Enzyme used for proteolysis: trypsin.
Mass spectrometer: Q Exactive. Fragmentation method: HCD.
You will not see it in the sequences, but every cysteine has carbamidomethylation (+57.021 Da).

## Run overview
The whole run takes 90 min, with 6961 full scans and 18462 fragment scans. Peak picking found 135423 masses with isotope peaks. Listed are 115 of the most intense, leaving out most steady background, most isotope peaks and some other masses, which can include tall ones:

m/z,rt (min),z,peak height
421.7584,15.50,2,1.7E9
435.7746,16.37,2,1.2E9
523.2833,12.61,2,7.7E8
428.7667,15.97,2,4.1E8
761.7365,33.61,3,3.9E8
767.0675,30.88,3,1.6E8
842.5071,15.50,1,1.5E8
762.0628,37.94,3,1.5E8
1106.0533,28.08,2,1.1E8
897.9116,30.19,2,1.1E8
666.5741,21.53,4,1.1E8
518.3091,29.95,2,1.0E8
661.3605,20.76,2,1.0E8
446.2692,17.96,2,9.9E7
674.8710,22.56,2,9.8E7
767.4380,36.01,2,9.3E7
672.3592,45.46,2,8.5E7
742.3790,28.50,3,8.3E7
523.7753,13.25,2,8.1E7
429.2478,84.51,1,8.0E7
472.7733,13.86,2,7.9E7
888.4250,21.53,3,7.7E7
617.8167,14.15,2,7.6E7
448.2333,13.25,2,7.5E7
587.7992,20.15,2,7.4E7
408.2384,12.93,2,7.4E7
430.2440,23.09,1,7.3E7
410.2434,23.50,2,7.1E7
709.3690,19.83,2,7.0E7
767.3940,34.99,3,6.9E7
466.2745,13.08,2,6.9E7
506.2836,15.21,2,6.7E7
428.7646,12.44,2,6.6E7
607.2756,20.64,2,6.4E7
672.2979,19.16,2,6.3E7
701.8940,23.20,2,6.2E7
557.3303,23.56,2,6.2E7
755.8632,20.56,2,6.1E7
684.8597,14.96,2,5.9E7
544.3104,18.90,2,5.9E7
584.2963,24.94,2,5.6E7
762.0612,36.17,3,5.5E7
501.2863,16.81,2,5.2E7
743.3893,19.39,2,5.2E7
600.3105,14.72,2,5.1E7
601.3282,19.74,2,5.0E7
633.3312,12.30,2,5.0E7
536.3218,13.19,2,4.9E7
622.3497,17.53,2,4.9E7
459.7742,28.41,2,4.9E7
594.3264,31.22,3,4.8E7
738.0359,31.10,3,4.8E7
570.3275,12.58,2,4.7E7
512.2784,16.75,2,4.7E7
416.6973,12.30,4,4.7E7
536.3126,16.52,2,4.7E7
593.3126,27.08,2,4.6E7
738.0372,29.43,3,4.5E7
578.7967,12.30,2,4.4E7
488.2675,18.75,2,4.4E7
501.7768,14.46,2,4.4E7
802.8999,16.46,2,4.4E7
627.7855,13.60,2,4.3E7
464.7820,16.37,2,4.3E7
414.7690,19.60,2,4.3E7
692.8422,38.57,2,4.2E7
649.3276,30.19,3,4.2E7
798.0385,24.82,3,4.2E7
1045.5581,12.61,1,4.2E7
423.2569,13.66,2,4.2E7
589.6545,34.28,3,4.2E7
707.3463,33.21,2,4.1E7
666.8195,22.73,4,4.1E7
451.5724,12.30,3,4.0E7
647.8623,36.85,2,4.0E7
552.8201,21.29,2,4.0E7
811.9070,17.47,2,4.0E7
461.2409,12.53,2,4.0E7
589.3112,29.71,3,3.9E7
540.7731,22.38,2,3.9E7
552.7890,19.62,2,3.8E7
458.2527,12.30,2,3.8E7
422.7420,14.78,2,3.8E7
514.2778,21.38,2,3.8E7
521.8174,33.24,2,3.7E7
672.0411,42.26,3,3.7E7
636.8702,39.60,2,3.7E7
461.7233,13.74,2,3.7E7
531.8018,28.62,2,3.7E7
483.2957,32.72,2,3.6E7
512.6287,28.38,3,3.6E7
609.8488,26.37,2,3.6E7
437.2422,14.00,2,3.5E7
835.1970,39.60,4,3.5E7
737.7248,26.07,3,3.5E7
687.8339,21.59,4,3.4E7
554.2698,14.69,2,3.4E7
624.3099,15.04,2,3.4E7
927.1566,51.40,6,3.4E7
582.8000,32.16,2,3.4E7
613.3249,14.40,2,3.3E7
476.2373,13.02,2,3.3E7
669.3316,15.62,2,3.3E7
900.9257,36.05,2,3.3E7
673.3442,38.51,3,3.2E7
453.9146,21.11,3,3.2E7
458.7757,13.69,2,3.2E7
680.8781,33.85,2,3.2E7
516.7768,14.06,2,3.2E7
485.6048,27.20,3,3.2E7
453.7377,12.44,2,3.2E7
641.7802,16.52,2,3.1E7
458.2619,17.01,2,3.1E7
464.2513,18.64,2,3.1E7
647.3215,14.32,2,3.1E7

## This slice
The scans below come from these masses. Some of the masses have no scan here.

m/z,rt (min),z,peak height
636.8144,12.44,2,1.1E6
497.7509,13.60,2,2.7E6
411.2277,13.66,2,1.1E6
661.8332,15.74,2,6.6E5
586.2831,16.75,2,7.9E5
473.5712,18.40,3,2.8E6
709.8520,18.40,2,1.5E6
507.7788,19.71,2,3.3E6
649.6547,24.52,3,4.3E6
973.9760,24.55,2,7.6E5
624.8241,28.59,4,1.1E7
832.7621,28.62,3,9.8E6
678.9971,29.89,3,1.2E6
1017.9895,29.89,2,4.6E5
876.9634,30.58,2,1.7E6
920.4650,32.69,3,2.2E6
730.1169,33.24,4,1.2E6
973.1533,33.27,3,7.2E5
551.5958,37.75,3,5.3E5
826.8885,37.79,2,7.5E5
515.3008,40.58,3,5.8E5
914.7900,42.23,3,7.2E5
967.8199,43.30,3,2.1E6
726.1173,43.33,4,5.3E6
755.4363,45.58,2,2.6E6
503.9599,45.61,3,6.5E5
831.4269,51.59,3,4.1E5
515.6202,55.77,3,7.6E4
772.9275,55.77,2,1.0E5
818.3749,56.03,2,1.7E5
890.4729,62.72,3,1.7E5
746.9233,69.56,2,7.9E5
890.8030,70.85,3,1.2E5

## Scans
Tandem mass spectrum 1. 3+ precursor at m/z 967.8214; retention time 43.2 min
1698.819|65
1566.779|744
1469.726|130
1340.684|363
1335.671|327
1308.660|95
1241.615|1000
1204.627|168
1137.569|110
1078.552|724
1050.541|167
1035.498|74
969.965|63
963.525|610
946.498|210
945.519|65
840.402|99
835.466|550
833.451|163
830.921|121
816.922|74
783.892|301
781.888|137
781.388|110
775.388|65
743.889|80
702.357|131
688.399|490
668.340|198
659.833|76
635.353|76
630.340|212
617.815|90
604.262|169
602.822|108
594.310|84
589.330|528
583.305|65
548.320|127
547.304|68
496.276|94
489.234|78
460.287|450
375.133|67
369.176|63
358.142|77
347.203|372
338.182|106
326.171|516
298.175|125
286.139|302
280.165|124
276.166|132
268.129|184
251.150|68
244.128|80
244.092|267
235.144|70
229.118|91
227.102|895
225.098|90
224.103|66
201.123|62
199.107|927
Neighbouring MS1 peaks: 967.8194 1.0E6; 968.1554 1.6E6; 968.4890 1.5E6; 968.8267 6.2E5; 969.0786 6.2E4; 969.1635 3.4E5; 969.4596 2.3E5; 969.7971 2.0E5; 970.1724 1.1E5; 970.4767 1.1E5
What each peak is: y2 +TR 276.166, y3 +A 347.203, y4 +I 460.287, y5 +E 589.330, y6 +V 688.399, y7 +F 835.466, y8 +Q 963.525, y9 +D 1078.552, y10 +Y 1241.615, y11 +V 1340.684, y12 +E 1469.726, y13 +P 1566.779, y13++ 783.892, y22++ 1308.660, b2 +TP 199.107, b3 +S 286.139, b5 +PI 496.276, b6 +S 583.305, b8 +HL 833.451, b11 +KDQ 1204.627, b11++ 602.822, b12 +M 1335.671, b12++ 668.340, b14++ +PE 781.388, b15++ +V 830.921, b17++ +YD 969.965, y8-H2O 945.519, y8-NH3 946.498, y14-H2O++ 840.402, b3-H2O 268.129, b7-H2O 702.357, b11-NH3++ 594.310, int IS 201.123, int SH 225.098, int PE 227.102, int EV 229.118, int DQ 244.092, int KD 244.128, int HL 251.150, int SPI-H2O 280.165, int SPI 298.175, int PEV 326.171, int ISH 338.182, int MPE 358.142, int DQM 375.133, int PEVY 489.234, int PISHL 548.320, int PEVYD 604.262, b14++ isotope 781.888
Call: TPSPISHLKDQMPEVYDQFVEIATR
Confidence in the match: secure, 99%

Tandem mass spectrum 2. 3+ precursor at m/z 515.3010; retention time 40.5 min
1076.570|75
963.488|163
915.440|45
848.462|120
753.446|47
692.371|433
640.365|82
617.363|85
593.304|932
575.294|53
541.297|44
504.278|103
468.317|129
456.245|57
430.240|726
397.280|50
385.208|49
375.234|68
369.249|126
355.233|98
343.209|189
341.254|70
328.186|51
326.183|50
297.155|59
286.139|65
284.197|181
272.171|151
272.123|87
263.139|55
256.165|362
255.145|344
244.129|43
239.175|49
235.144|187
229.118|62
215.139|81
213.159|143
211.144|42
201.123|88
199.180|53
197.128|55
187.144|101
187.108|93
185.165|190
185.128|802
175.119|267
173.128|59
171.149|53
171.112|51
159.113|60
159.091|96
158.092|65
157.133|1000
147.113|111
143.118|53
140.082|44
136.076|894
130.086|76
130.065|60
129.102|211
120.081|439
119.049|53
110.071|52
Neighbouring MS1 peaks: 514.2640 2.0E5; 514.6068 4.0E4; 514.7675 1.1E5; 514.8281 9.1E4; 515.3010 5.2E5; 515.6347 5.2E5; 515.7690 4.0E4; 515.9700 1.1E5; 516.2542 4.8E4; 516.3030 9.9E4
What each peak is: y1 +R 175.119, y2 +P 272.171, y3 +A 343.209, y4 +S 430.240, y5 +Y 593.304, y5++ 297.155, y6 +V 692.371, y8 +GV 848.462, y9 +D 963.488, y10 +L 1076.570, b2 +AI 185.128, b3 +A 256.165, b4 +I 369.249, b5 +V 468.317, b8 +LDG 753.446, y1-NH3 158.092, y2-NH3 255.145, y3-NH3 326.183, y5-H2O 575.294, a2 157.133, a4 341.254, int IV-CO 185.165, int LD-CO 201.123, int IV 213.159, int LD 229.118, int VY-CO 235.144, int VY 263.139, int DGV 272.123, int AIV 284.197, int LDG 286.139, int VLD 328.186, int VLDG 385.208, int IAIV 397.280, Y immonium 136.076
Call: AIAIVLDGVVYSAPR
Confidence in the match: secure, 99%

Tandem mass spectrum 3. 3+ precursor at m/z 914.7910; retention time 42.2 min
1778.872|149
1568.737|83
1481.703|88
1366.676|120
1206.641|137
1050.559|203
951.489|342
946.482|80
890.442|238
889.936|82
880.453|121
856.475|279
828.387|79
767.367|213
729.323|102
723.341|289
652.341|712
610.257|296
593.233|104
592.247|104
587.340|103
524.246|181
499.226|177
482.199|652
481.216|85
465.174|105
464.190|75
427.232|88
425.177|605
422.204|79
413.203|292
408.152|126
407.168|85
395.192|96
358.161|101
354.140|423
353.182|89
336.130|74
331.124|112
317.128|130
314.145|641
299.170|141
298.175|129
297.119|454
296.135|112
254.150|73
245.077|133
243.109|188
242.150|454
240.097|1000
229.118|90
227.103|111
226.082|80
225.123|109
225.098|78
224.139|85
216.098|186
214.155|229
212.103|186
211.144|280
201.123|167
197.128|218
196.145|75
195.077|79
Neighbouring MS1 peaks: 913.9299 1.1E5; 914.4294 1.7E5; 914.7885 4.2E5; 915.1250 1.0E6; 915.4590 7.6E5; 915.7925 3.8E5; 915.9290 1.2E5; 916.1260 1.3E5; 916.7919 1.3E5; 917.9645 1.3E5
What each peak is: y5 652.341, y6 +D 767.367, y7 +L 880.453, y8 +A 951.489, y9 +V 1050.559, y11 +GV 1206.641, y12 +C 1366.676, y13 +D 1481.703, y14 +S 1568.737, y16 +PL 1778.872, y16++ 889.936, y17++ +L 946.482, b2 +(pyro)-QQ 240.097, b3 +G 297.119, b4 +Q 425.177, b5 +G 482.199, b6 +Q 610.257, b7 +I 723.341, b4-H2O 407.168, b4-NH3 408.152, b5-H2O 464.190, b5-NH3 465.174, b6-H2O 592.247, b6-NH3 593.233, a2 212.103, int LS 201.123, int LP 211.144, int QI-CO 214.155, int LD 229.118, int QI 242.150, int GQG 243.109, int PLS 298.175, int GQI 299.170, int QGQ 314.145, int CGV 317.128, int PLSD 413.203, int QGQI 427.232
Call: (pyro)-QQGQGQIQLPLSDCGVVALDYRGEK
Confidence in the match: secure, 99%

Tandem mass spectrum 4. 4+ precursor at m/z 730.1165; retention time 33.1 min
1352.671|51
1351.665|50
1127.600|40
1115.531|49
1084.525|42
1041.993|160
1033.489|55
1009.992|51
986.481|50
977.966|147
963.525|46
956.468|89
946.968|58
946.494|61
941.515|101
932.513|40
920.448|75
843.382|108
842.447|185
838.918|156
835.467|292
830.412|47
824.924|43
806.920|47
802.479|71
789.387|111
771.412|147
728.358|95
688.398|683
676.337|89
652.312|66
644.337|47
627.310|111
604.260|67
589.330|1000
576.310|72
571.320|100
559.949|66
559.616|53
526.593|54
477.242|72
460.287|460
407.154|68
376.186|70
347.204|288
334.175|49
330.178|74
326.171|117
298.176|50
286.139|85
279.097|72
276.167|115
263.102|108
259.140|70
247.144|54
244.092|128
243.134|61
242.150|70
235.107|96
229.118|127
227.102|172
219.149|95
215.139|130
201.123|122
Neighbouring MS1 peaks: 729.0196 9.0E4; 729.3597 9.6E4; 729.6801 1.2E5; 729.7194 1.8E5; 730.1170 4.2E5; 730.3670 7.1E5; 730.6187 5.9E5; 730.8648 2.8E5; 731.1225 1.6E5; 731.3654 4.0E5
Compared with scan 1, the neutral mass is about 15.99 Da heavier. Shared peaks include scan 1's b3, y2, y3, y4, y5, y6, y7 and y8. Moved by the same mass, divided by the ion's charge: that scan's b12 to 1351.665, b12++ to 676.337, b14++ to 789.387, b15++ to 838.918, b17++ to 977.966.
What each peak is: y2 +TR 276.167, y3 +A 347.204, y4 +I 460.287, y5 +E 589.330, y6 +V 688.398, y7 +F 835.467, y8 +Q 963.525, b3 +TPS 286.139, b12 1351.665, b12++ 676.337, b14++ +PE 789.387, b14+++ 526.593, b15++ +V 838.918, b15+++ 559.616, b16++ +Y 920.448, b17++ +D 977.966, b17+++ 652.312, b18++ +Q 1041.993, b19++ +F 1115.531, y2-NH3 259.140, y3-NH3 330.178, y5-H2O 571.320, y8-NH3 946.494, b15-NH3++ 830.412, b18-NH3++ 1033.489, int IS 201.123, int EI-CO 215.139, int FV-CO 219.149, int PE 227.102, int EV 229.118, int EI 243.134, int DQ 244.092, int FV 247.144, int YD 279.097, int SPI 298.176, int PEV 326.171, int FVE 376.186, int YDQ 407.154, int PEVYD 604.260, b15+++ isotope 559.949, b12 isotope 1352.671
Call: TPSPISHLKDQM(ox)PEVYDQFVEIATR
Confidence in the match: secure, 98%

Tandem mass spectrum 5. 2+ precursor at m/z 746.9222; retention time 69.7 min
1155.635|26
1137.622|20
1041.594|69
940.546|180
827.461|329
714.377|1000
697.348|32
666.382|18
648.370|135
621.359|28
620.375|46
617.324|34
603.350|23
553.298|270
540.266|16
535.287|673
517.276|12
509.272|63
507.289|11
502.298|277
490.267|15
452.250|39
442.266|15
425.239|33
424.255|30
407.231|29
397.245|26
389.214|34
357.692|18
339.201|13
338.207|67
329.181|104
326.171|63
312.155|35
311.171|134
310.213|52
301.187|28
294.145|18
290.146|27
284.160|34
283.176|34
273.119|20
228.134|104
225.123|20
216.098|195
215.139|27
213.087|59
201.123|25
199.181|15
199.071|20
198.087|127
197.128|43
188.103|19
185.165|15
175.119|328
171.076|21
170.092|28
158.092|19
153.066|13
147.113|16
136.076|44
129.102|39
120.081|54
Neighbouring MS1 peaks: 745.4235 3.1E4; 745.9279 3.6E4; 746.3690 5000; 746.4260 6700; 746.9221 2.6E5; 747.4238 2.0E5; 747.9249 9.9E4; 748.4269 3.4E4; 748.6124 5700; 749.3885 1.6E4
What each peak is: y1 +R 175.119, y2 +D 290.146, y3 +V 389.214, y4 +I 502.298, y5 +D 617.324, y6 +P 714.377, y6++ 357.692, y7 +I 827.461, y8 +L 940.546, y9 +T 1041.594, y10 +N 1155.635, b2 +(pyro)-QL 225.123, b3 +I 338.207, b4 +N 452.250, b5 +T 553.298, b6 +L 666.382, y1-NH3 158.092, y2-NH3 273.119, y6-NH3 697.348, y10-H2O 1137.622, b5-H2O 535.287, b6-H2O 648.370, a2 197.128, a3 310.213, a4 424.255, int NT-CO 188.103, int NT-H2O 198.087, int PD 213.087, int TL 215.139, int NT 216.098, int IN 228.134, int INT-H2O 311.171, int IPD 326.171, int INT 329.181, int PDIV 425.239, int LINT 442.266, int PDIVD 540.266
Call: (pyro)-QLINTLIPDIVDR
Confidence in the match: secure, 99%

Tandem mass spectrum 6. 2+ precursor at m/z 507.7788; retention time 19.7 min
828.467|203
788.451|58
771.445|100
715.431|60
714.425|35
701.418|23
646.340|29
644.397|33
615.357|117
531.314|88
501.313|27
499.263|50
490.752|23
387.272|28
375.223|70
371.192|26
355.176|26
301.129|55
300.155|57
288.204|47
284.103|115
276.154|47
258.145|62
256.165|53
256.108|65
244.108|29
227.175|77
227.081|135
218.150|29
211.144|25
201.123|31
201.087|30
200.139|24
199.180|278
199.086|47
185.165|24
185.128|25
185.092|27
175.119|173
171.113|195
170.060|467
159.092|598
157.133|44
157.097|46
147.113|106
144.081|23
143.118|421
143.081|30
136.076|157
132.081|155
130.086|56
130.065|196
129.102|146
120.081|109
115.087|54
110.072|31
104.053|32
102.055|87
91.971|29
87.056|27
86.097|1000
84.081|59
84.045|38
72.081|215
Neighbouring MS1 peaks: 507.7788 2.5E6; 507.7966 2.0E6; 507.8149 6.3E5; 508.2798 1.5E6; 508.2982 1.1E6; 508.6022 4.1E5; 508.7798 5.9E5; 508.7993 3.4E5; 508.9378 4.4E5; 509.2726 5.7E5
What each peak is: y1 +R 175.119, y2 +L 288.204, y3 +V 387.272, y4 +N 501.313, y5 +N 615.357, y6 +V 714.425, y7 +G 771.445, y8 +G 828.467, b2 +WG 244.108, b3 +G 301.129, prec-NH3++ 499.263, V immonium 72.081, L/I immonium 86.097, N immonium 87.056, W immonium 159.092
Call: WGGVNNVLR
Confidence in the match: secure, 99%

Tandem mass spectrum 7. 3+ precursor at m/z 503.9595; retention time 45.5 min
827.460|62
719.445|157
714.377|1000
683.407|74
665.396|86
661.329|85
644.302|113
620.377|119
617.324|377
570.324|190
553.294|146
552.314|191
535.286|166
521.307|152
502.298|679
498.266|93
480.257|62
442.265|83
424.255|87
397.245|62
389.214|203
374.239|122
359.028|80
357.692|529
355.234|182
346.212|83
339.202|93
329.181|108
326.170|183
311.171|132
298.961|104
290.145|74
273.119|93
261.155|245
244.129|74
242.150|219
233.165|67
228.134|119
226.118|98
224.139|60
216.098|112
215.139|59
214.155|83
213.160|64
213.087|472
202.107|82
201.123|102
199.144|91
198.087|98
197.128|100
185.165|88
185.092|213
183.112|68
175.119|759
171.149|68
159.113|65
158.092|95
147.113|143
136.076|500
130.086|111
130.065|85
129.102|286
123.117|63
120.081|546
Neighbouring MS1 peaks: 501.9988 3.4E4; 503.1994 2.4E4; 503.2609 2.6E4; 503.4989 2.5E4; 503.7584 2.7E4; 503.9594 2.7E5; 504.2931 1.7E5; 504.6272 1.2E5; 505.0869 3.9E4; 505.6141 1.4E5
Against scan 5, the neutral mass is about 17.03 Da heavier. The peaks in common include that scan's y1, y2, y3, y4, y5, y6, y6++ and y7. Moved by the same mass: scan 5's b2 to 242.150, b3 to 355.234, b5 to 570.324, b6 to 683.407.
What each peak is: y1 +R 175.119, y2 +D 290.145, y3 +V 389.214, y4 +I 502.298, y5 +D 617.324, y6 +P 714.377, y6++ 357.692, y7 +I 827.460, b2 +QL 242.150, b3 +I 355.234, b5 +NT 570.324, b6 +L 683.407, y1-NH3 158.092, y2-NH3 273.119, b2-H2O 224.139, b5-H2O 552.314, b5-NH3 553.294, b6-H2O 665.396, a2 214.155, int PD-CO 185.092, int IV-CO 185.165, int TL-H2O 197.128, int NT-H2O 198.087, int PD 213.087, int IV 213.160, int TL 215.139, int NT 216.098, int IN 228.134, int INT-H2O 311.171, int IPD 326.170, int INT 329.181, int LINT 442.265
Call: QLINTLIPDIVDR
Confidence in the match: secure, 99%

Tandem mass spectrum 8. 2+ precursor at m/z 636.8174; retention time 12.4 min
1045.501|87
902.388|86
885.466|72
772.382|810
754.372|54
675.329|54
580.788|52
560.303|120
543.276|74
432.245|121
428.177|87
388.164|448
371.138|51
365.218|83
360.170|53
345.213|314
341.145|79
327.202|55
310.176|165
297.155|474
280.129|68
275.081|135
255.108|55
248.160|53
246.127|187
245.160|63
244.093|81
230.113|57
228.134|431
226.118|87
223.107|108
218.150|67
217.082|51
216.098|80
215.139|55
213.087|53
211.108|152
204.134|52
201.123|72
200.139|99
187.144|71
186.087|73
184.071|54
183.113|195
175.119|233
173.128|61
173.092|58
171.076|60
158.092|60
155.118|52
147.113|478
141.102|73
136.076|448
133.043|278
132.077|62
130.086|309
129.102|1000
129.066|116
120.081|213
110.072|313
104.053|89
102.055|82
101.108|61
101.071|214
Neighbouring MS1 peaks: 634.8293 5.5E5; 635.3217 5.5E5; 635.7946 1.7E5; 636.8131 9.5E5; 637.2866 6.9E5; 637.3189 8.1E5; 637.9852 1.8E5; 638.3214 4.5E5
What each peak is: y1 +K 147.113, y2 +T 248.160, y3 +P 345.213, y4 +S 432.245, y5 +Q 560.303, y6 +D 675.329, y7 +P 772.382, y8 +I 885.466, y9 +C 1045.501, b2 +IN 228.134, b3 +C 388.164, y1-H2O 129.102, y1-NH3 130.086, y3-H2O 327.202, y5-NH3 543.276, y7-H2O 754.372, b2-NH3 211.108, b3-NH3 371.138, a2 200.139, a3 360.170, int PDQ 341.145, int PDQS 428.177, Q immonium 101.071, K immonium 101.108, C(cam) immonium 133.043
Call: INCIPDQSPTK
Confidence in the match: secure, 99%

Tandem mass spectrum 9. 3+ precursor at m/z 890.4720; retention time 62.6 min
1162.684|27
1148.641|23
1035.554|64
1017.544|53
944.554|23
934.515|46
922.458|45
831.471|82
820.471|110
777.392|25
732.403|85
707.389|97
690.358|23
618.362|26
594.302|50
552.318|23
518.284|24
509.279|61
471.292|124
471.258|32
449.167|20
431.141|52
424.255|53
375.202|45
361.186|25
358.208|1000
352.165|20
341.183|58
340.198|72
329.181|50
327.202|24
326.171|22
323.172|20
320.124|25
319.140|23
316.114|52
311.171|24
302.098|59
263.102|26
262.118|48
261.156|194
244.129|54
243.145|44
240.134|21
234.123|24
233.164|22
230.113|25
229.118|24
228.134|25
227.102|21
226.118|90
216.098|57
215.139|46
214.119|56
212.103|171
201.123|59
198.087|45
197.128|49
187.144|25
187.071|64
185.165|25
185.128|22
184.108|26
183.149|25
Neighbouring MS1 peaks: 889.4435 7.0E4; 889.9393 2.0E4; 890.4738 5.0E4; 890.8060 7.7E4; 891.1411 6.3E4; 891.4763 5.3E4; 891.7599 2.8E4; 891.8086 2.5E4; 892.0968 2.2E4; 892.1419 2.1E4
What each peak is: y2 +NK 261.156, y3 +P 358.208, y4 +I 471.292, y5 +F 618.362, y6 +N 732.403, y7 +V 831.471, y8 +L 944.554, b2 +KN 243.145, b5 +GFF 594.302, b6 +L 707.389, b7 +L 820.471, b8 +N 934.515, b9 +T 1035.554, b9++ 518.284, b10 +I 1148.641, y2-NH3 244.129, y3-H2O 340.198, y3-NH3 341.183, b2-NH3 226.118, b6-NH3 690.358, b9-H2O 1017.544, b9-H2O++ 509.279, int PN-CO 184.108, int GE 187.071, int TI-CO 187.144, int TI-H2O 197.128, int NT-H2O 198.087, int PN 212.103, int VN 214.119, int TI 215.139, int NT 216.098, int LN 228.134, int NF-CO 234.123, int NF 262.118, int FD 263.102, int DGE 302.098, int LNT-H2O 311.171, int GEE 316.114, int NGF 319.140, int FDG 320.124, int LVN 327.202, int LNT 329.181, int GFF 352.165, int VNF 361.186, int NFI 375.202, int DGEE 431.141, int FDGE 449.167
Call: KNGFFLLNTIFDGEELVNFIPNK
Confidence in the match: secure, 99%

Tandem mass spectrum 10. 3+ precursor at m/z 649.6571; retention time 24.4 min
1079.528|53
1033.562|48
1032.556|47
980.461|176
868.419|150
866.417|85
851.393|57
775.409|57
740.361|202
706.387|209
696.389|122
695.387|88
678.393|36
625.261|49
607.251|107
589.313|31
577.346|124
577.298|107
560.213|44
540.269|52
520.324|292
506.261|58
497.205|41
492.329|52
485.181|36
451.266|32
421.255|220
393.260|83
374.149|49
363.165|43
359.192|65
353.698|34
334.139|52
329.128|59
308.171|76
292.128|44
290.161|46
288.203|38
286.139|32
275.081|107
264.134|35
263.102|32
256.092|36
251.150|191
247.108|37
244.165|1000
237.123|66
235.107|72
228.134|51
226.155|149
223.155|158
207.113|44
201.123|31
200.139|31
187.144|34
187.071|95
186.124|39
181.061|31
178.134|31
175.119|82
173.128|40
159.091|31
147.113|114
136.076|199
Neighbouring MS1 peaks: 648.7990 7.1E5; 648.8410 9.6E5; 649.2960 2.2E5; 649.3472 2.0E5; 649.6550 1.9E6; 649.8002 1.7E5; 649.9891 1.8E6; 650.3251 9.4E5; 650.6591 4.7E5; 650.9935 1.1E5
What each peak is: y1 +K 147.113, y2 +P 244.165, y3 +D 359.192, y4 +F 506.261, y5 +A 577.298, y6 +Y 740.361, y7 +Q 868.419, b2 +HI 251.150, b3 +G 308.171, b4 +I 421.255, b5 +V 520.324, b6 +G 577.346, b7 +E 706.387, b7++ 353.698, b8 +C 866.417, b9 +N 980.461, b10 +V 1079.528, b10++ 540.269, y2-H2O 226.155, y7-NH3 851.393, b3-H2O 290.161, a2 223.155, a4 393.260, a5 492.329, a7 678.393, int GE 187.071, int VQ-CO 200.139, int YA-CO 207.113, int VQ 228.134, int YA 235.107, int FD 263.102, int QY-CO 264.134, int CN 275.081, int VGE 286.139, int QY 292.128, int AFD 334.139, int QYA 363.165, int CNV 374.149, int YAFD 497.205, Y immonium 136.076
Call: HIGIVGECNVQYAFDPK
Confidence in the match: probable, 90%

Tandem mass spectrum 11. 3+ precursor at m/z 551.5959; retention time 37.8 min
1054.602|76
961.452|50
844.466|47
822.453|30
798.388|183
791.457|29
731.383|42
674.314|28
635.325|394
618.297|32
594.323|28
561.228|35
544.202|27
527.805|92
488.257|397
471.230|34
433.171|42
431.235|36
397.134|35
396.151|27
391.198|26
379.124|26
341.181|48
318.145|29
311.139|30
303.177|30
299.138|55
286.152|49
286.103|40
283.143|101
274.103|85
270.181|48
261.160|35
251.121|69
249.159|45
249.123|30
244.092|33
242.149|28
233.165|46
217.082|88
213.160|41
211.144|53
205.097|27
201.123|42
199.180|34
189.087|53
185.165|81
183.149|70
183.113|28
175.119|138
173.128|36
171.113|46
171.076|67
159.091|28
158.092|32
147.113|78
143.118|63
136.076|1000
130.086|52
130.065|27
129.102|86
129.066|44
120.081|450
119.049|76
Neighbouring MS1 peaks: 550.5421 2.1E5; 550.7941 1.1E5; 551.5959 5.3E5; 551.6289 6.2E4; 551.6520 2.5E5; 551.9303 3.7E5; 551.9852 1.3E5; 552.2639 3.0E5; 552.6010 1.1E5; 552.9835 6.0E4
What each peak is: y1 +R 175.119, y2 +Q 303.177, y3 +Q 431.235, y4 +G 488.257, y5 +F 635.325, y6 +Y 798.388, y7 +Y 961.452, b2 +QD 244.092, y1-NH3 158.092, y2-NH3 286.152, y4-NH3 471.230, y5-NH3 618.297, b5-H2O 561.228, b6-H2O 674.314, int ST-H2O 171.076, int ST 189.087, int FG 205.097, int FL-CO 233.165, int TF 249.123, int FL 261.160, int YF-CO 283.143, int YF 311.139, F immonium 120.081, Y immonium 136.076
Call: QDSTFLYYFGQQR
Confidence in the match: secure, 99%

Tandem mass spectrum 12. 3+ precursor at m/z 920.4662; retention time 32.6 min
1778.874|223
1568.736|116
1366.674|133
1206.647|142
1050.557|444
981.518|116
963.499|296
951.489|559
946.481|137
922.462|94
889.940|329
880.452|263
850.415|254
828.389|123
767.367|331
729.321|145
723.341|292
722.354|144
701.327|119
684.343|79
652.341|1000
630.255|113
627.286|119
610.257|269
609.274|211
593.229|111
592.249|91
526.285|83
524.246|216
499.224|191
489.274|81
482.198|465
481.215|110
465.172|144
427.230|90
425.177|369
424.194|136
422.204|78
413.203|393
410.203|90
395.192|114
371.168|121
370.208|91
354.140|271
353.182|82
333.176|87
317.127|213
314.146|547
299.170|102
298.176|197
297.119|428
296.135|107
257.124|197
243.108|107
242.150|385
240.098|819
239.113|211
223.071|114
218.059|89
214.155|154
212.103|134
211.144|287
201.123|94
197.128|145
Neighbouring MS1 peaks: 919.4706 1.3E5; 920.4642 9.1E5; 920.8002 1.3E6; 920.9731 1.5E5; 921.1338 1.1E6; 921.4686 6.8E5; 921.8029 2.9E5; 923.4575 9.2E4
Relative to scan 3, this peptide measures about 17.03 Da heavier. Recurring here: that scan's y8, y9, y11, y12, y14, y16, y16++ and y17++. Shifted by that mass: that scan's b2 to 257.124, b3 to 314.146, b5 to 499.224, b6 to 627.286.
What each peak is: y3 +GEK 333.176, y4 +R 489.274, y5 +Y 652.341, y6 +D 767.367, y7 +L 880.452, y8 +A 951.489, y9 +V 1050.557, y11 +GV 1206.647, y12 +C 1366.674, y14 +SD 1568.736, y16 +PL 1778.874, y16++ 889.940, y17++ +L 946.481, b2 +QQ 257.124, b3 +G 314.146, b5 +QG 499.224, b6 +Q 627.286, b9 +IQL 981.518, b2-H2O 239.113, b2-NH3 240.098, b3-H2O 296.135, b3-NH3 297.119, b4-H2O 424.194, b4-NH3 425.177, b5-H2O 481.215, b5-NH3 482.198, b6-H2O 609.274, b6-NH3 610.257, b7-H2O 722.354, b7-NH3 723.341, b8-H2O 850.415, b9-H2O 963.499, int LS 201.123, int LP 211.144, int QI-CO 214.155, int CG 218.059, int QI 242.150, int GQG 243.108, int PLS 298.176, int GQI 299.170, int CGV 317.127, int QIQ 370.208, int QGQG 371.168, int PLSD 413.203, int QGQI 427.230, int PLSDCG 630.255
Call: QQGQGQIQLPLSDCGVVALDYRGEK
Confidence in the match: secure, 99%

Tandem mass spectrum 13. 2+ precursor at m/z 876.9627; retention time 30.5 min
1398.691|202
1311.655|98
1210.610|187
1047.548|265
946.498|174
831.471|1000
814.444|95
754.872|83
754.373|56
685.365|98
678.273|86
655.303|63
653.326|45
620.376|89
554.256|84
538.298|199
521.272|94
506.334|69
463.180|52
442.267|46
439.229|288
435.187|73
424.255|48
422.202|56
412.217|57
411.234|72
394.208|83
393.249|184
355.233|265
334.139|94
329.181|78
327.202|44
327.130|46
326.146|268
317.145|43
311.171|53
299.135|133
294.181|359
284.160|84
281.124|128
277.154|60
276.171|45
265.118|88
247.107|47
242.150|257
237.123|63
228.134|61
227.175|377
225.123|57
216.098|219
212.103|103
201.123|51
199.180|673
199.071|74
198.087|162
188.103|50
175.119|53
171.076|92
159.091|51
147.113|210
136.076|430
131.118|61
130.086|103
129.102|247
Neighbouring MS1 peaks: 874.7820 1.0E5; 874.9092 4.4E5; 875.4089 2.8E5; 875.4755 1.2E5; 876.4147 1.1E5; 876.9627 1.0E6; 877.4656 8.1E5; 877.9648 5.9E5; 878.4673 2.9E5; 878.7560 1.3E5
What each peak is: y1 +K 147.113, y2 +F 294.181, y3 +V 393.249, y4 +L 506.334, y5 +N 620.376, y7 +PN 831.471, y8 +D 946.498, y9 +T 1047.548, y10 +Y 1210.610, y11 +T 1311.655, y12 +S 1398.691, b2 +IL 227.175, b3 +Q 355.233, b4 +S 442.267, y1-H2O 129.102, y1-NH3 130.086, y2-H2O 276.171, y2-NH3 277.154, y7-NH3 814.444, y13-H2O++ 754.872, b4-H2O 424.255, a2 199.180, int QS-CO 188.103, int QS-H2O 198.087, int PN 212.103, int QS 216.098, int NL 228.134, int TY-CO 237.123, int LQ 242.150, int TY-H2O 247.107, int TY 265.118, int QST-H2O 299.135, int LQS-H2O 311.171, int QST 317.145, int PNN 326.146, int DPN 327.130, int NLV 327.202, int LQS 329.181, int PNNL 439.229, int PNNLV 538.298, int PNNLVF 685.365, Y immonium 136.076
Call: ILQSTYTDPNNLVFK
Confidence in the match: secure, 99%

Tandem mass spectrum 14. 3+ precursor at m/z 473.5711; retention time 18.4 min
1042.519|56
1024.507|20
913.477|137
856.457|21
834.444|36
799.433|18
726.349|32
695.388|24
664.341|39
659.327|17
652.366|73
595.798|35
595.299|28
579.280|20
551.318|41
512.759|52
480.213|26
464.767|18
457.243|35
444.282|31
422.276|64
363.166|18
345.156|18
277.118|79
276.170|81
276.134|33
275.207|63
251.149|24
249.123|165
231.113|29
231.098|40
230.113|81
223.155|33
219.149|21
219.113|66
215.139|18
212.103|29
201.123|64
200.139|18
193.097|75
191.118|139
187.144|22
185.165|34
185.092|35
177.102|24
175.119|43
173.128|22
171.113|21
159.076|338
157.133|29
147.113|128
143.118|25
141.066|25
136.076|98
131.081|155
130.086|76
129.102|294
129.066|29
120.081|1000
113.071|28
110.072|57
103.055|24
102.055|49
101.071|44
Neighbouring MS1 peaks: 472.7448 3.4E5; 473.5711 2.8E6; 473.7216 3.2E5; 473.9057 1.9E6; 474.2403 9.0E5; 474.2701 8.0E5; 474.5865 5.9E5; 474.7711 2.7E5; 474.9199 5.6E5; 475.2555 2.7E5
What each peak is: y1 +K 147.113, y2 +K 275.207, y3 +F 422.276, y4 +E 551.318, y5 +T 652.366, y6 +F 799.433, y7 +G 856.457, y8 +G 913.477, y8++ 457.243, y9 +E 1042.519, y10++ +F 595.299, y12++ +GA 659.327, b2 +TG 159.076, b3 +A 230.113, y1-H2O 129.102, y1-NH3 130.086, y9-H2O 1024.507, y9-H2O++ 512.759, b2-H2O 141.066, b3-H2O 212.103, a2 131.081, int GA-CO 101.071, int GA 129.066, int AF-CO 191.118, int AF 219.113, int TE 231.098, int FT-H2O 231.113, int FT 249.123, int GAF 276.134, int FK 276.170, int FE 277.118, int GGFT 363.166, E immonium 102.055, F immonium 120.081, y10++ isotope 595.798
Call: TGAFEGGFTEFKK
Confidence in the match: secure, 99%

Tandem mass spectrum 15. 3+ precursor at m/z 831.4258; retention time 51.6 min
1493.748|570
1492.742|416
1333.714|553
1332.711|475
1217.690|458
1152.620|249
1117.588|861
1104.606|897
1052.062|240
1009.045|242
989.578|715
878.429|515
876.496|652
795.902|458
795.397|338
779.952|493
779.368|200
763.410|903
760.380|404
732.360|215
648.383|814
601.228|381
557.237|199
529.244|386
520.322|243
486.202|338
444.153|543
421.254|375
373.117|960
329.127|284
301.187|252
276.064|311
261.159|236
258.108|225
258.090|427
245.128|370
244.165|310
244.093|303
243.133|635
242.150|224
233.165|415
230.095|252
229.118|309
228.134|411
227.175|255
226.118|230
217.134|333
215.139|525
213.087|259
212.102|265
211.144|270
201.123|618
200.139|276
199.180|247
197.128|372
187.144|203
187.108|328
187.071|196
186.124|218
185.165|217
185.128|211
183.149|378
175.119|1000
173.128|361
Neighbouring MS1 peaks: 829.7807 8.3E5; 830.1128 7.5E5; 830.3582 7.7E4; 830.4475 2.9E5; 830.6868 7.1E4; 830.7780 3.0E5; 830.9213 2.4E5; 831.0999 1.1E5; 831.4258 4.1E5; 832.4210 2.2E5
What each peak is: y2 +PK 244.165, y3 +G 301.187, y8 760.380, y11 +PFI 1117.588, b2 +IE 243.133, b7 732.360, y5-H2O++ 228.134, a2 215.139
Call: IELSSAMSSQIN(deam)LPFITADATGPK
Confidence in the match: uncertain, 55%
Other possibilities: IELSSAMSSQ(deam)INLPFITADATGPK (outside chance, 20%); IELSSAMSSQINLPFITADATGPK isolated at M+1 (outside chance, 10%)

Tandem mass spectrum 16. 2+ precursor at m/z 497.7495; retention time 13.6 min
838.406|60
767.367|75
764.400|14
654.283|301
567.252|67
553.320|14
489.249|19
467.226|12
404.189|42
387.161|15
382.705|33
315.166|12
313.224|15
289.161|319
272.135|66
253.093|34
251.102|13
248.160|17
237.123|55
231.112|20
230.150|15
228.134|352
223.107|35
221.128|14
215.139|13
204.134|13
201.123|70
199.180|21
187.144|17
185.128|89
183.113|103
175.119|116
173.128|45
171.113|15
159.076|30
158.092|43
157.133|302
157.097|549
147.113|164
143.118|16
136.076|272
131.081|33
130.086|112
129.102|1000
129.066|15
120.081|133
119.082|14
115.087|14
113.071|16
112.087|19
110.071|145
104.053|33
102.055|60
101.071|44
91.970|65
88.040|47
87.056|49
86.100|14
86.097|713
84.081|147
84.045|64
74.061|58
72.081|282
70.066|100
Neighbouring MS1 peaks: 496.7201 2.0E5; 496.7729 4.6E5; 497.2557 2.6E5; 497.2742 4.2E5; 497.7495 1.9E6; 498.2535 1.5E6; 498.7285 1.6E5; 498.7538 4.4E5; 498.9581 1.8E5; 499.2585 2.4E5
What each peak is: y1 +R 175.119, y2 +N 289.161, y3 +D 404.189, y4 +Y 567.252, y5 +S 654.283, y6 +I 767.367, y7 +A 838.406, b2 +GV 157.097, b3 +A 228.134, y1-NH3 158.092, y2-NH3 272.135, y3-NH3 387.161, a2 129.102, int VA-CO 143.118, int AI-CO 157.133, int VA 171.113, int IS-CO 173.128, int IS-H2O 183.113, int AI 185.128, int IS 201.123, int SY-CO 223.107, int SY 251.102, V immonium 72.081, L/I immonium 86.097, N immonium 87.056, D immonium 88.040, R-NH3 immonium 112.087, Y immonium 136.076
Call: GVAISYDNR
Confidence in the match: probable, 90%

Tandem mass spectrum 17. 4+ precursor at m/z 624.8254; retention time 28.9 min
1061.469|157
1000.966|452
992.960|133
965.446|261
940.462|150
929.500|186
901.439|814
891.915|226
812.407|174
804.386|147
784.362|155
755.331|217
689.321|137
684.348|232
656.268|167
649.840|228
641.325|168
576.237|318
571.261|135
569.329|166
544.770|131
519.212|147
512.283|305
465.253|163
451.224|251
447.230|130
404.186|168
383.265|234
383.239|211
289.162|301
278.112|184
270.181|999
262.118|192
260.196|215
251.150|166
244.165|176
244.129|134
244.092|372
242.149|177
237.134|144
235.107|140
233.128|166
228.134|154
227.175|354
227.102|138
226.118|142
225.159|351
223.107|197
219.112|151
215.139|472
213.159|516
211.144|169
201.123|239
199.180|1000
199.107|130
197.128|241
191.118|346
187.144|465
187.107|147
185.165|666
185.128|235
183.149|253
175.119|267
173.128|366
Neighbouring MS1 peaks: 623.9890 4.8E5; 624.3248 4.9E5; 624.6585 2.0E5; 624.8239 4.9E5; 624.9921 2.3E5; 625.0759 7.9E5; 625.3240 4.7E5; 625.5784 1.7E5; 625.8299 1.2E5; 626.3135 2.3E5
What each peak is: y3 +HVK 383.239, y4 +E 512.283, y5 +E 641.325, y6 +Y 804.386, y7 +P 901.439, y7++ 451.224, y8 +C 1061.469, y12++ 784.362, y14++ +SQ 891.915, y15++ +F 965.446, y16++ +A 1000.966, b3 +GLV 270.181, b4 +L 383.265, int PYEEH 656.268, int PYEEHV 755.331
Call: GLVLIAFSQHLQQCPYEEHVK
Confidence in the match: secure, 99%

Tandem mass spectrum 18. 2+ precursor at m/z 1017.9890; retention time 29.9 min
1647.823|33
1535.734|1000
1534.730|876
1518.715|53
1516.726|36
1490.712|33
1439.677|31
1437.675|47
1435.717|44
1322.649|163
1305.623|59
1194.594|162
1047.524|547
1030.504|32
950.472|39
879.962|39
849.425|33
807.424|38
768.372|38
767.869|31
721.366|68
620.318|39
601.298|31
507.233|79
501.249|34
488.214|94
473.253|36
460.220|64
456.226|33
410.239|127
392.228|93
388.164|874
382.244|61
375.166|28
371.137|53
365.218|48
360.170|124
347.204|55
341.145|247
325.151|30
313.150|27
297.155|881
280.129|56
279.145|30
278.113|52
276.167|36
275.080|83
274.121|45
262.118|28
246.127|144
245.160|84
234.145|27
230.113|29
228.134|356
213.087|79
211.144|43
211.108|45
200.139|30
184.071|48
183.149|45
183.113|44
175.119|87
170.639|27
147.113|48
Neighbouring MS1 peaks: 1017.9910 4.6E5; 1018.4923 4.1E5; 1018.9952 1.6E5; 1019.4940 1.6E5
What each peak is: y1 +R 175.119, y2 +T 276.167, y3 +A 347.204, y4 +C 507.233, y5 +L 620.318, y6 +T 721.366, y7 +Q 849.425, y8 +T 950.472, y9 +P 1047.524, y10 +F 1194.594, y11 +Q 1322.649, y12 +D 1437.675, y13 +P 1534.730, y13++ 767.869, y14 +I 1647.823, b2 +IN 228.134, b3 +C 388.164, b4 +I 501.249, y9-NH3 1030.504, y11-NH3 1305.623, y13-H2O 1516.726, b2-NH3 211.108, b3-NH3 371.137, a2 200.139, a3 360.170, a4 473.253, int IP-CO 183.149, int IP 211.144, int PD 213.087, int TQ 230.113, int CI-CO 246.127, int CI 274.121, int NC 275.080, int PDQ 341.145, int TLC 375.166, int PDQF 488.214, y13++ isotope 768.372, y13 isotope 1535.734
Call: INCIPDQFPTQTLCATR
Confidence in the match: secure, 99%

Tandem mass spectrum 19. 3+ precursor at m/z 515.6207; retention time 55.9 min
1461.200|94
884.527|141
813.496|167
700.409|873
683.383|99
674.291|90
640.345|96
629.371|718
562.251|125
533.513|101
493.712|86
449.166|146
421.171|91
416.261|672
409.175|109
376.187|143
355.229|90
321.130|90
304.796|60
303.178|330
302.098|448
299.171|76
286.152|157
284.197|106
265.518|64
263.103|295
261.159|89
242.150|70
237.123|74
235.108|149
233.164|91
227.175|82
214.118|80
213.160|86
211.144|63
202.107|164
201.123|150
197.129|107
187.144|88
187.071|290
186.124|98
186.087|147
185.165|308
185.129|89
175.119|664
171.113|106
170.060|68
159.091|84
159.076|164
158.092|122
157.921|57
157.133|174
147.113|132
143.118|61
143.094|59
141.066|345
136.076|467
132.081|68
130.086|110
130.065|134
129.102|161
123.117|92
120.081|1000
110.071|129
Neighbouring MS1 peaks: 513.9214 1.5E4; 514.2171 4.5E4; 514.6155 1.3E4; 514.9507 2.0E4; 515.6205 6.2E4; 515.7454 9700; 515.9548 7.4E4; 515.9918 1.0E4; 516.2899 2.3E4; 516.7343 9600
What each peak is: y1 +R 175.119, y2 +Q 303.178, y3 +I 416.261, y5 +NV 629.371, y6 +A 700.409, y7 +I 813.496, y8 +A 884.527, b2 +AD 187.071, b3 +D 302.098, b4 +F 449.166, b5 +I 562.251, y1-NH3 158.092, y2-NH3 286.152, y6-NH3 683.383, a2 159.076, a4 421.171, int VA-CO 143.118, int AI-CO 157.133, int VA 171.113, int AI 185.129, int IV-CO 185.165, int AN 186.087, int NV-CO 186.124, int IV 213.160, int NV 214.118, int FI-CO 233.164, int DF-CO 235.108, int IQ 242.150, int FI 261.159, int DF 263.103, int IVA 284.197, int IAN 299.171, int DFI 376.187, F immonium 120.081
Call: ADDFIVAIANVIQR
Confidence in the match: secure, 99%

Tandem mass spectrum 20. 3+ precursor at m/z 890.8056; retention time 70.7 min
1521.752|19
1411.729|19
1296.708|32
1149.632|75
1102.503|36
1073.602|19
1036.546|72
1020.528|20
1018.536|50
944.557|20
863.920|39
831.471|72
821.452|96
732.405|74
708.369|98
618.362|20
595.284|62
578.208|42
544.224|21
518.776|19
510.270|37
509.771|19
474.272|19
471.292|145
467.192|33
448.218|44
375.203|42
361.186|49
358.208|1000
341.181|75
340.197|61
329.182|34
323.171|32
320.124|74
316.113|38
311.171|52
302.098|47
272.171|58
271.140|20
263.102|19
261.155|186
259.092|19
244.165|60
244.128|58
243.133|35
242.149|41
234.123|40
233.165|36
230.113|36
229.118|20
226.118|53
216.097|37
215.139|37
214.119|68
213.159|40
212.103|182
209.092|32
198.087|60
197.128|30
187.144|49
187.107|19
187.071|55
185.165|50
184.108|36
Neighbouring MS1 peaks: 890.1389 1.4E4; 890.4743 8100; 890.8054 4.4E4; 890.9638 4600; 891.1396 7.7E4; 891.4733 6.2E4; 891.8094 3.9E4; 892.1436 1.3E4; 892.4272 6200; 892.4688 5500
Relative to scan 9, the neutral mass is about 1.00 Da heavier. Recurring here: that scan's y2, y3, y4, y5, y6, y7 and y8. Shifted by that mass, divided by the ion's charge: scan 9's b7 to 821.452, b9 to 1036.546, b9++ to 518.776, b10 to 1149.632.
What each peak is: y2 +NK 261.155, y3 +P 358.208, y4 +I 471.292, y5 +F 618.362, y6 +N 732.405, y7 +V 831.471, y8 +L 944.557, y9 +E 1073.602, y13 1521.752, b2 +KN(deam) 244.128, b4 +GF 448.218, b5 +F 595.284, b6 +L 708.369, b7 +L 821.452, b9 +NT 1036.546, b9++ 518.776, b10 +I 1149.632, b11 +F 1296.708, b12 +D 1411.729, b15++ +GEE 863.920, y3-H2O 340.197, y3-NH3 341.181, b2-H2O 226.118, b4-NH3++ 216.097, b9-H2O 1018.536, b9-H2O++ 509.771, b9-NH3++ 510.270, int PN-CO 184.108, int LV-CO 185.165, int GE 187.071, int TI-CO 187.144, int TI-H2O 197.128, int PN 212.103, int LV 213.159, int VN 214.119, int TI 215.139, int EL 243.133, int EE 259.092, int FD 263.102, int DGE 302.098, int LNT-H2O 311.171, int GEE 316.113, int N(deam)GF 320.124, int LNT 329.182, int VNF 361.186, int NFI 375.203, int N(deam)GFF 467.192, int LVNF 474.272
Call: KN(deam)GFFLLNTIFDGEELVNFIPNK
Confidence in the match: probable, 95%

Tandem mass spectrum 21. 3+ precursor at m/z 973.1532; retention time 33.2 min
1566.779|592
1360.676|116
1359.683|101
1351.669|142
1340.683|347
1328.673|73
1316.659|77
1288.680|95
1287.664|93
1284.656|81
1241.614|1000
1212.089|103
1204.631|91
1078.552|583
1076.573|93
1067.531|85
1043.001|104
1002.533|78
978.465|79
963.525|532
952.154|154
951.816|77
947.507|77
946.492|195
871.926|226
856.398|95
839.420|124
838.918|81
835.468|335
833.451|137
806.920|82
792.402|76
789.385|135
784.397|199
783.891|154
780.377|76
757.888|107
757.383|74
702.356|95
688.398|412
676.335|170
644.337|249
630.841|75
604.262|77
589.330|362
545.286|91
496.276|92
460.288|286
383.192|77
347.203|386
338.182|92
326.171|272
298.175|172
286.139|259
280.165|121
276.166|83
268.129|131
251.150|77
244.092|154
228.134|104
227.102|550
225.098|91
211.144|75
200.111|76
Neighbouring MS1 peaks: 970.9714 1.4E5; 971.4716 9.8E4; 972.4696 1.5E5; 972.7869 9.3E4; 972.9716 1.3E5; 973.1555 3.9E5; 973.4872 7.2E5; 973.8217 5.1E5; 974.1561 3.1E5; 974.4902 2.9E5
The same neutral mass as scan 4, in a different charge state and at about the same time. Shared peaks include that scan's b15++, y2, y3, y4, y5, y6, y7 and y8.
What each peak is: y2 +TR 276.166, y3 +A 347.203, y4 +I 460.288, y5 +E 589.330, y6 +V 688.398, y7 +F 835.468, y8 +Q 963.525, y9 +D 1078.552, y10 +Y 1241.614, y11 +V 1340.683, y13 +PE 1566.779, y13++ 783.891, y17++ 1043.001, y22++ 1316.659, b3 +TPS 286.139, b4 +P 383.192, b5 +I 496.276, b8 +SHL 833.451, b10 +KD 1076.573, b11 +Q 1204.631, b12 +M(ox) 1351.669, b12++ 676.335, b14++ +PE 789.385, b15++ +V 838.918, y8-NH3 946.492, y22-CH4SO++ 1284.656, b3-H2O 268.129, b7-H2O 702.356, b12-CH4SO 1287.664, b14-H2O++ 780.377, prec-CH4SO+++ 951.816, int PI 211.144, int SH 225.098, int PE 227.102, int DQ 244.092, int HL 251.150, int SPI-H2O 280.165, int SPI 298.175, int PEV 326.171, int ISH 338.182, int PEVYD 604.262, y13++ isotope 784.397, b15++ isotope 839.420, prec-CH4SO+++ isotope 952.154
Call: TPSPISHLKDQM(ox)PEVYDQFVEIATR
Confidence in the match: secure, 99%

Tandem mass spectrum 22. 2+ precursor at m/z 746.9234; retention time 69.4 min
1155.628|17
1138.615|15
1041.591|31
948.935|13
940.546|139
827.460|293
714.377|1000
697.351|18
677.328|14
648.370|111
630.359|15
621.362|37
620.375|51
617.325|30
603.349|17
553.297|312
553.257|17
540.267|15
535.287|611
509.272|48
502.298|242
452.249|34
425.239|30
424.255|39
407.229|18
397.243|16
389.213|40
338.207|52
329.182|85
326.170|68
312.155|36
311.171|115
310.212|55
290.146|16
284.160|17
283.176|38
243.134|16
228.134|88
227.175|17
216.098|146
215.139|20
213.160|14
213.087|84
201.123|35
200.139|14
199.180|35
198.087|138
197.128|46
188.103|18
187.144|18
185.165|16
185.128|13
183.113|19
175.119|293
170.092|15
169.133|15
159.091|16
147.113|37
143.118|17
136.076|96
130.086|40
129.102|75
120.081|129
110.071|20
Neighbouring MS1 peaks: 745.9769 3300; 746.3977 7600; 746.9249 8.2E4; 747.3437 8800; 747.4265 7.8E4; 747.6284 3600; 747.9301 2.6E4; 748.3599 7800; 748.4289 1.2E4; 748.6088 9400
The same precursor as scan 5 and at about the same time. Recurring here: scan 5's y3, y4, y5, y6, y7, y8, y9 and y10.
What each peak is: y1 +R 175.119, y2 +D 290.146, y3 +V 389.213, y4 +I 502.298, y5 +D 617.325, y6 +P 714.377, y7 +I 827.460, y8 +L 940.546, y9 +T 1041.591, y10 +N 1155.628, b3 +(pyro)-QLI 338.207, b4 +N 452.249, b5 +T 553.297, y6-NH3 697.351, y10-NH3 1138.615, b5-H2O 535.287, b6-H2O 648.370, a2 197.128, a3 310.212, a4 424.255, int IV-CO 185.165, int TL-CO 187.144, int NT-CO 188.103, int NT-H2O 198.087, int LI-CO 199.180, int IN-CO 200.139, int PD 213.087, int IV 213.160, int TL 215.139, int NT 216.098, int LI 227.175, int IN 228.134, int INT-H2O 311.171, int IPD 326.170, int INT 329.182, int PDIV 425.239, int PDIVD 540.267
Call: (pyro)-QLINTLIPDIVDR
Confidence in the match: secure, 99%

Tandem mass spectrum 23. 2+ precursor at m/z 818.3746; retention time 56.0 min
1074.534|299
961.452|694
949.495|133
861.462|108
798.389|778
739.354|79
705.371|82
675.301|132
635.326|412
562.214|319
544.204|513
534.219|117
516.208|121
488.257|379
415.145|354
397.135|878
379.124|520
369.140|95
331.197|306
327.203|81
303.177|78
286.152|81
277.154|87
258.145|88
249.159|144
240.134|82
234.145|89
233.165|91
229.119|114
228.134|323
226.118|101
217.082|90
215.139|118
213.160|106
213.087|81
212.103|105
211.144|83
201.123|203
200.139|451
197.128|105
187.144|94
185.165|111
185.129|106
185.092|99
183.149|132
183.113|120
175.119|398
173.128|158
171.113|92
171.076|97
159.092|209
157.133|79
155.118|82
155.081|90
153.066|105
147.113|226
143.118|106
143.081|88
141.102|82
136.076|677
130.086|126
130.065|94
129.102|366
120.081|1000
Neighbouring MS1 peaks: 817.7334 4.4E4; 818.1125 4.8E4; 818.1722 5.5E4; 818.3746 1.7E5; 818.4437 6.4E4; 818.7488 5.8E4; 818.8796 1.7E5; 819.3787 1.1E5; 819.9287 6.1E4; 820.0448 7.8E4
Against scan 11, the neutral mass is about 17.03 Da lighter. Shared peaks include that scan's y1, y2, y4, y5, y6 and y7.
What each peak is: y1 +R 175.119, y2 +Q 303.177, y4 +GQ 488.257, y5 +F 635.326, y6 +Y 798.389, y7 +Y 961.452, y8 +L 1074.534, b4 415.145, b5 +F 562.214, b6 +L 675.301, y2-NH3 286.152, b4-H2O 397.135, b5-H2O 544.204, a5 534.219, int LY-CO 249.159, int LY 277.154, F immonium 120.081, Y immonium 136.076
Call: (pyro)-QDSTFLYYFGQQR
Confidence in the match: secure, 99%

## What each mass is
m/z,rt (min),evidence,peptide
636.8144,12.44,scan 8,INCIPDQSPTK
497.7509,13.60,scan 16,GVAISYDNR
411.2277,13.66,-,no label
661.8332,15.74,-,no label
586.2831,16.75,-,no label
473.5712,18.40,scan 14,TGAFEGGFTEFKK
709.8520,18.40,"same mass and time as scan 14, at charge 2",TGAFEGGFTEFKK
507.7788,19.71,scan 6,WGGVNNVLR
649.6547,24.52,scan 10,HIGIVGECNVQYAFDPK
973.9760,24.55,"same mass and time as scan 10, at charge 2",HIGIVGECNVQYAFDPK
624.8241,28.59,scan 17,GLVLIAFSQHLQQCPYEEHVK
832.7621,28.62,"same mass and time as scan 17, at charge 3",GLVLIAFSQHLQQCPYEEHVK
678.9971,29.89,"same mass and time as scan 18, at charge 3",INCIPDQFPTQTLCATR
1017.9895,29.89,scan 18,INCIPDQFPTQTLCATR
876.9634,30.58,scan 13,ILQSTYTDPNNLVFK
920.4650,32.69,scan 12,QQGQGQIQLPLSDCGVVALDYRGEK
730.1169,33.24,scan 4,TPSPISHLKDQM(ox)PEVYDQFVEIATR
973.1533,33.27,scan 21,TPSPISHLKDQM(ox)PEVYDQFVEIATR
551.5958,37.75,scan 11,QDSTFLYYFGQQR
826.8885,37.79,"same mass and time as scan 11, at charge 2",QDSTFLYYFGQQR
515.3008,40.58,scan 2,AIAIVLDGVVYSAPR
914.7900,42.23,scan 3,(pyro)-QQGQGQIQLPLSDCGVVALDYRGEK
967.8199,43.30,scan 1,TPSPISHLKDQMPEVYDQFVEIATR
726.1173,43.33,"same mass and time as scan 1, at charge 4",TPSPISHLKDQMPEVYDQFVEIATR
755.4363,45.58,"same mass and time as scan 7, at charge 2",QLINTLIPDIVDR
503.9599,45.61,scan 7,QLINTLIPDIVDR
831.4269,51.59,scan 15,IELSSAMSSQIN(deam)LPFITADATGPK (uncertain)
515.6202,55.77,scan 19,ADDFIVAIANVIQR
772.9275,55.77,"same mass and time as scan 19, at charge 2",ADDFIVAIANVIQR
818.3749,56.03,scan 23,(pyro)-QDSTFLYYFGQQR
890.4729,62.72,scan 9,KNGFFLLNTIFDGEELVNFIPNK
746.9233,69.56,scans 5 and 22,(pyro)-QLINTLIPDIVDR
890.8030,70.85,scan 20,KN(deam)GFFLLNTIFDGEELVNFIPNK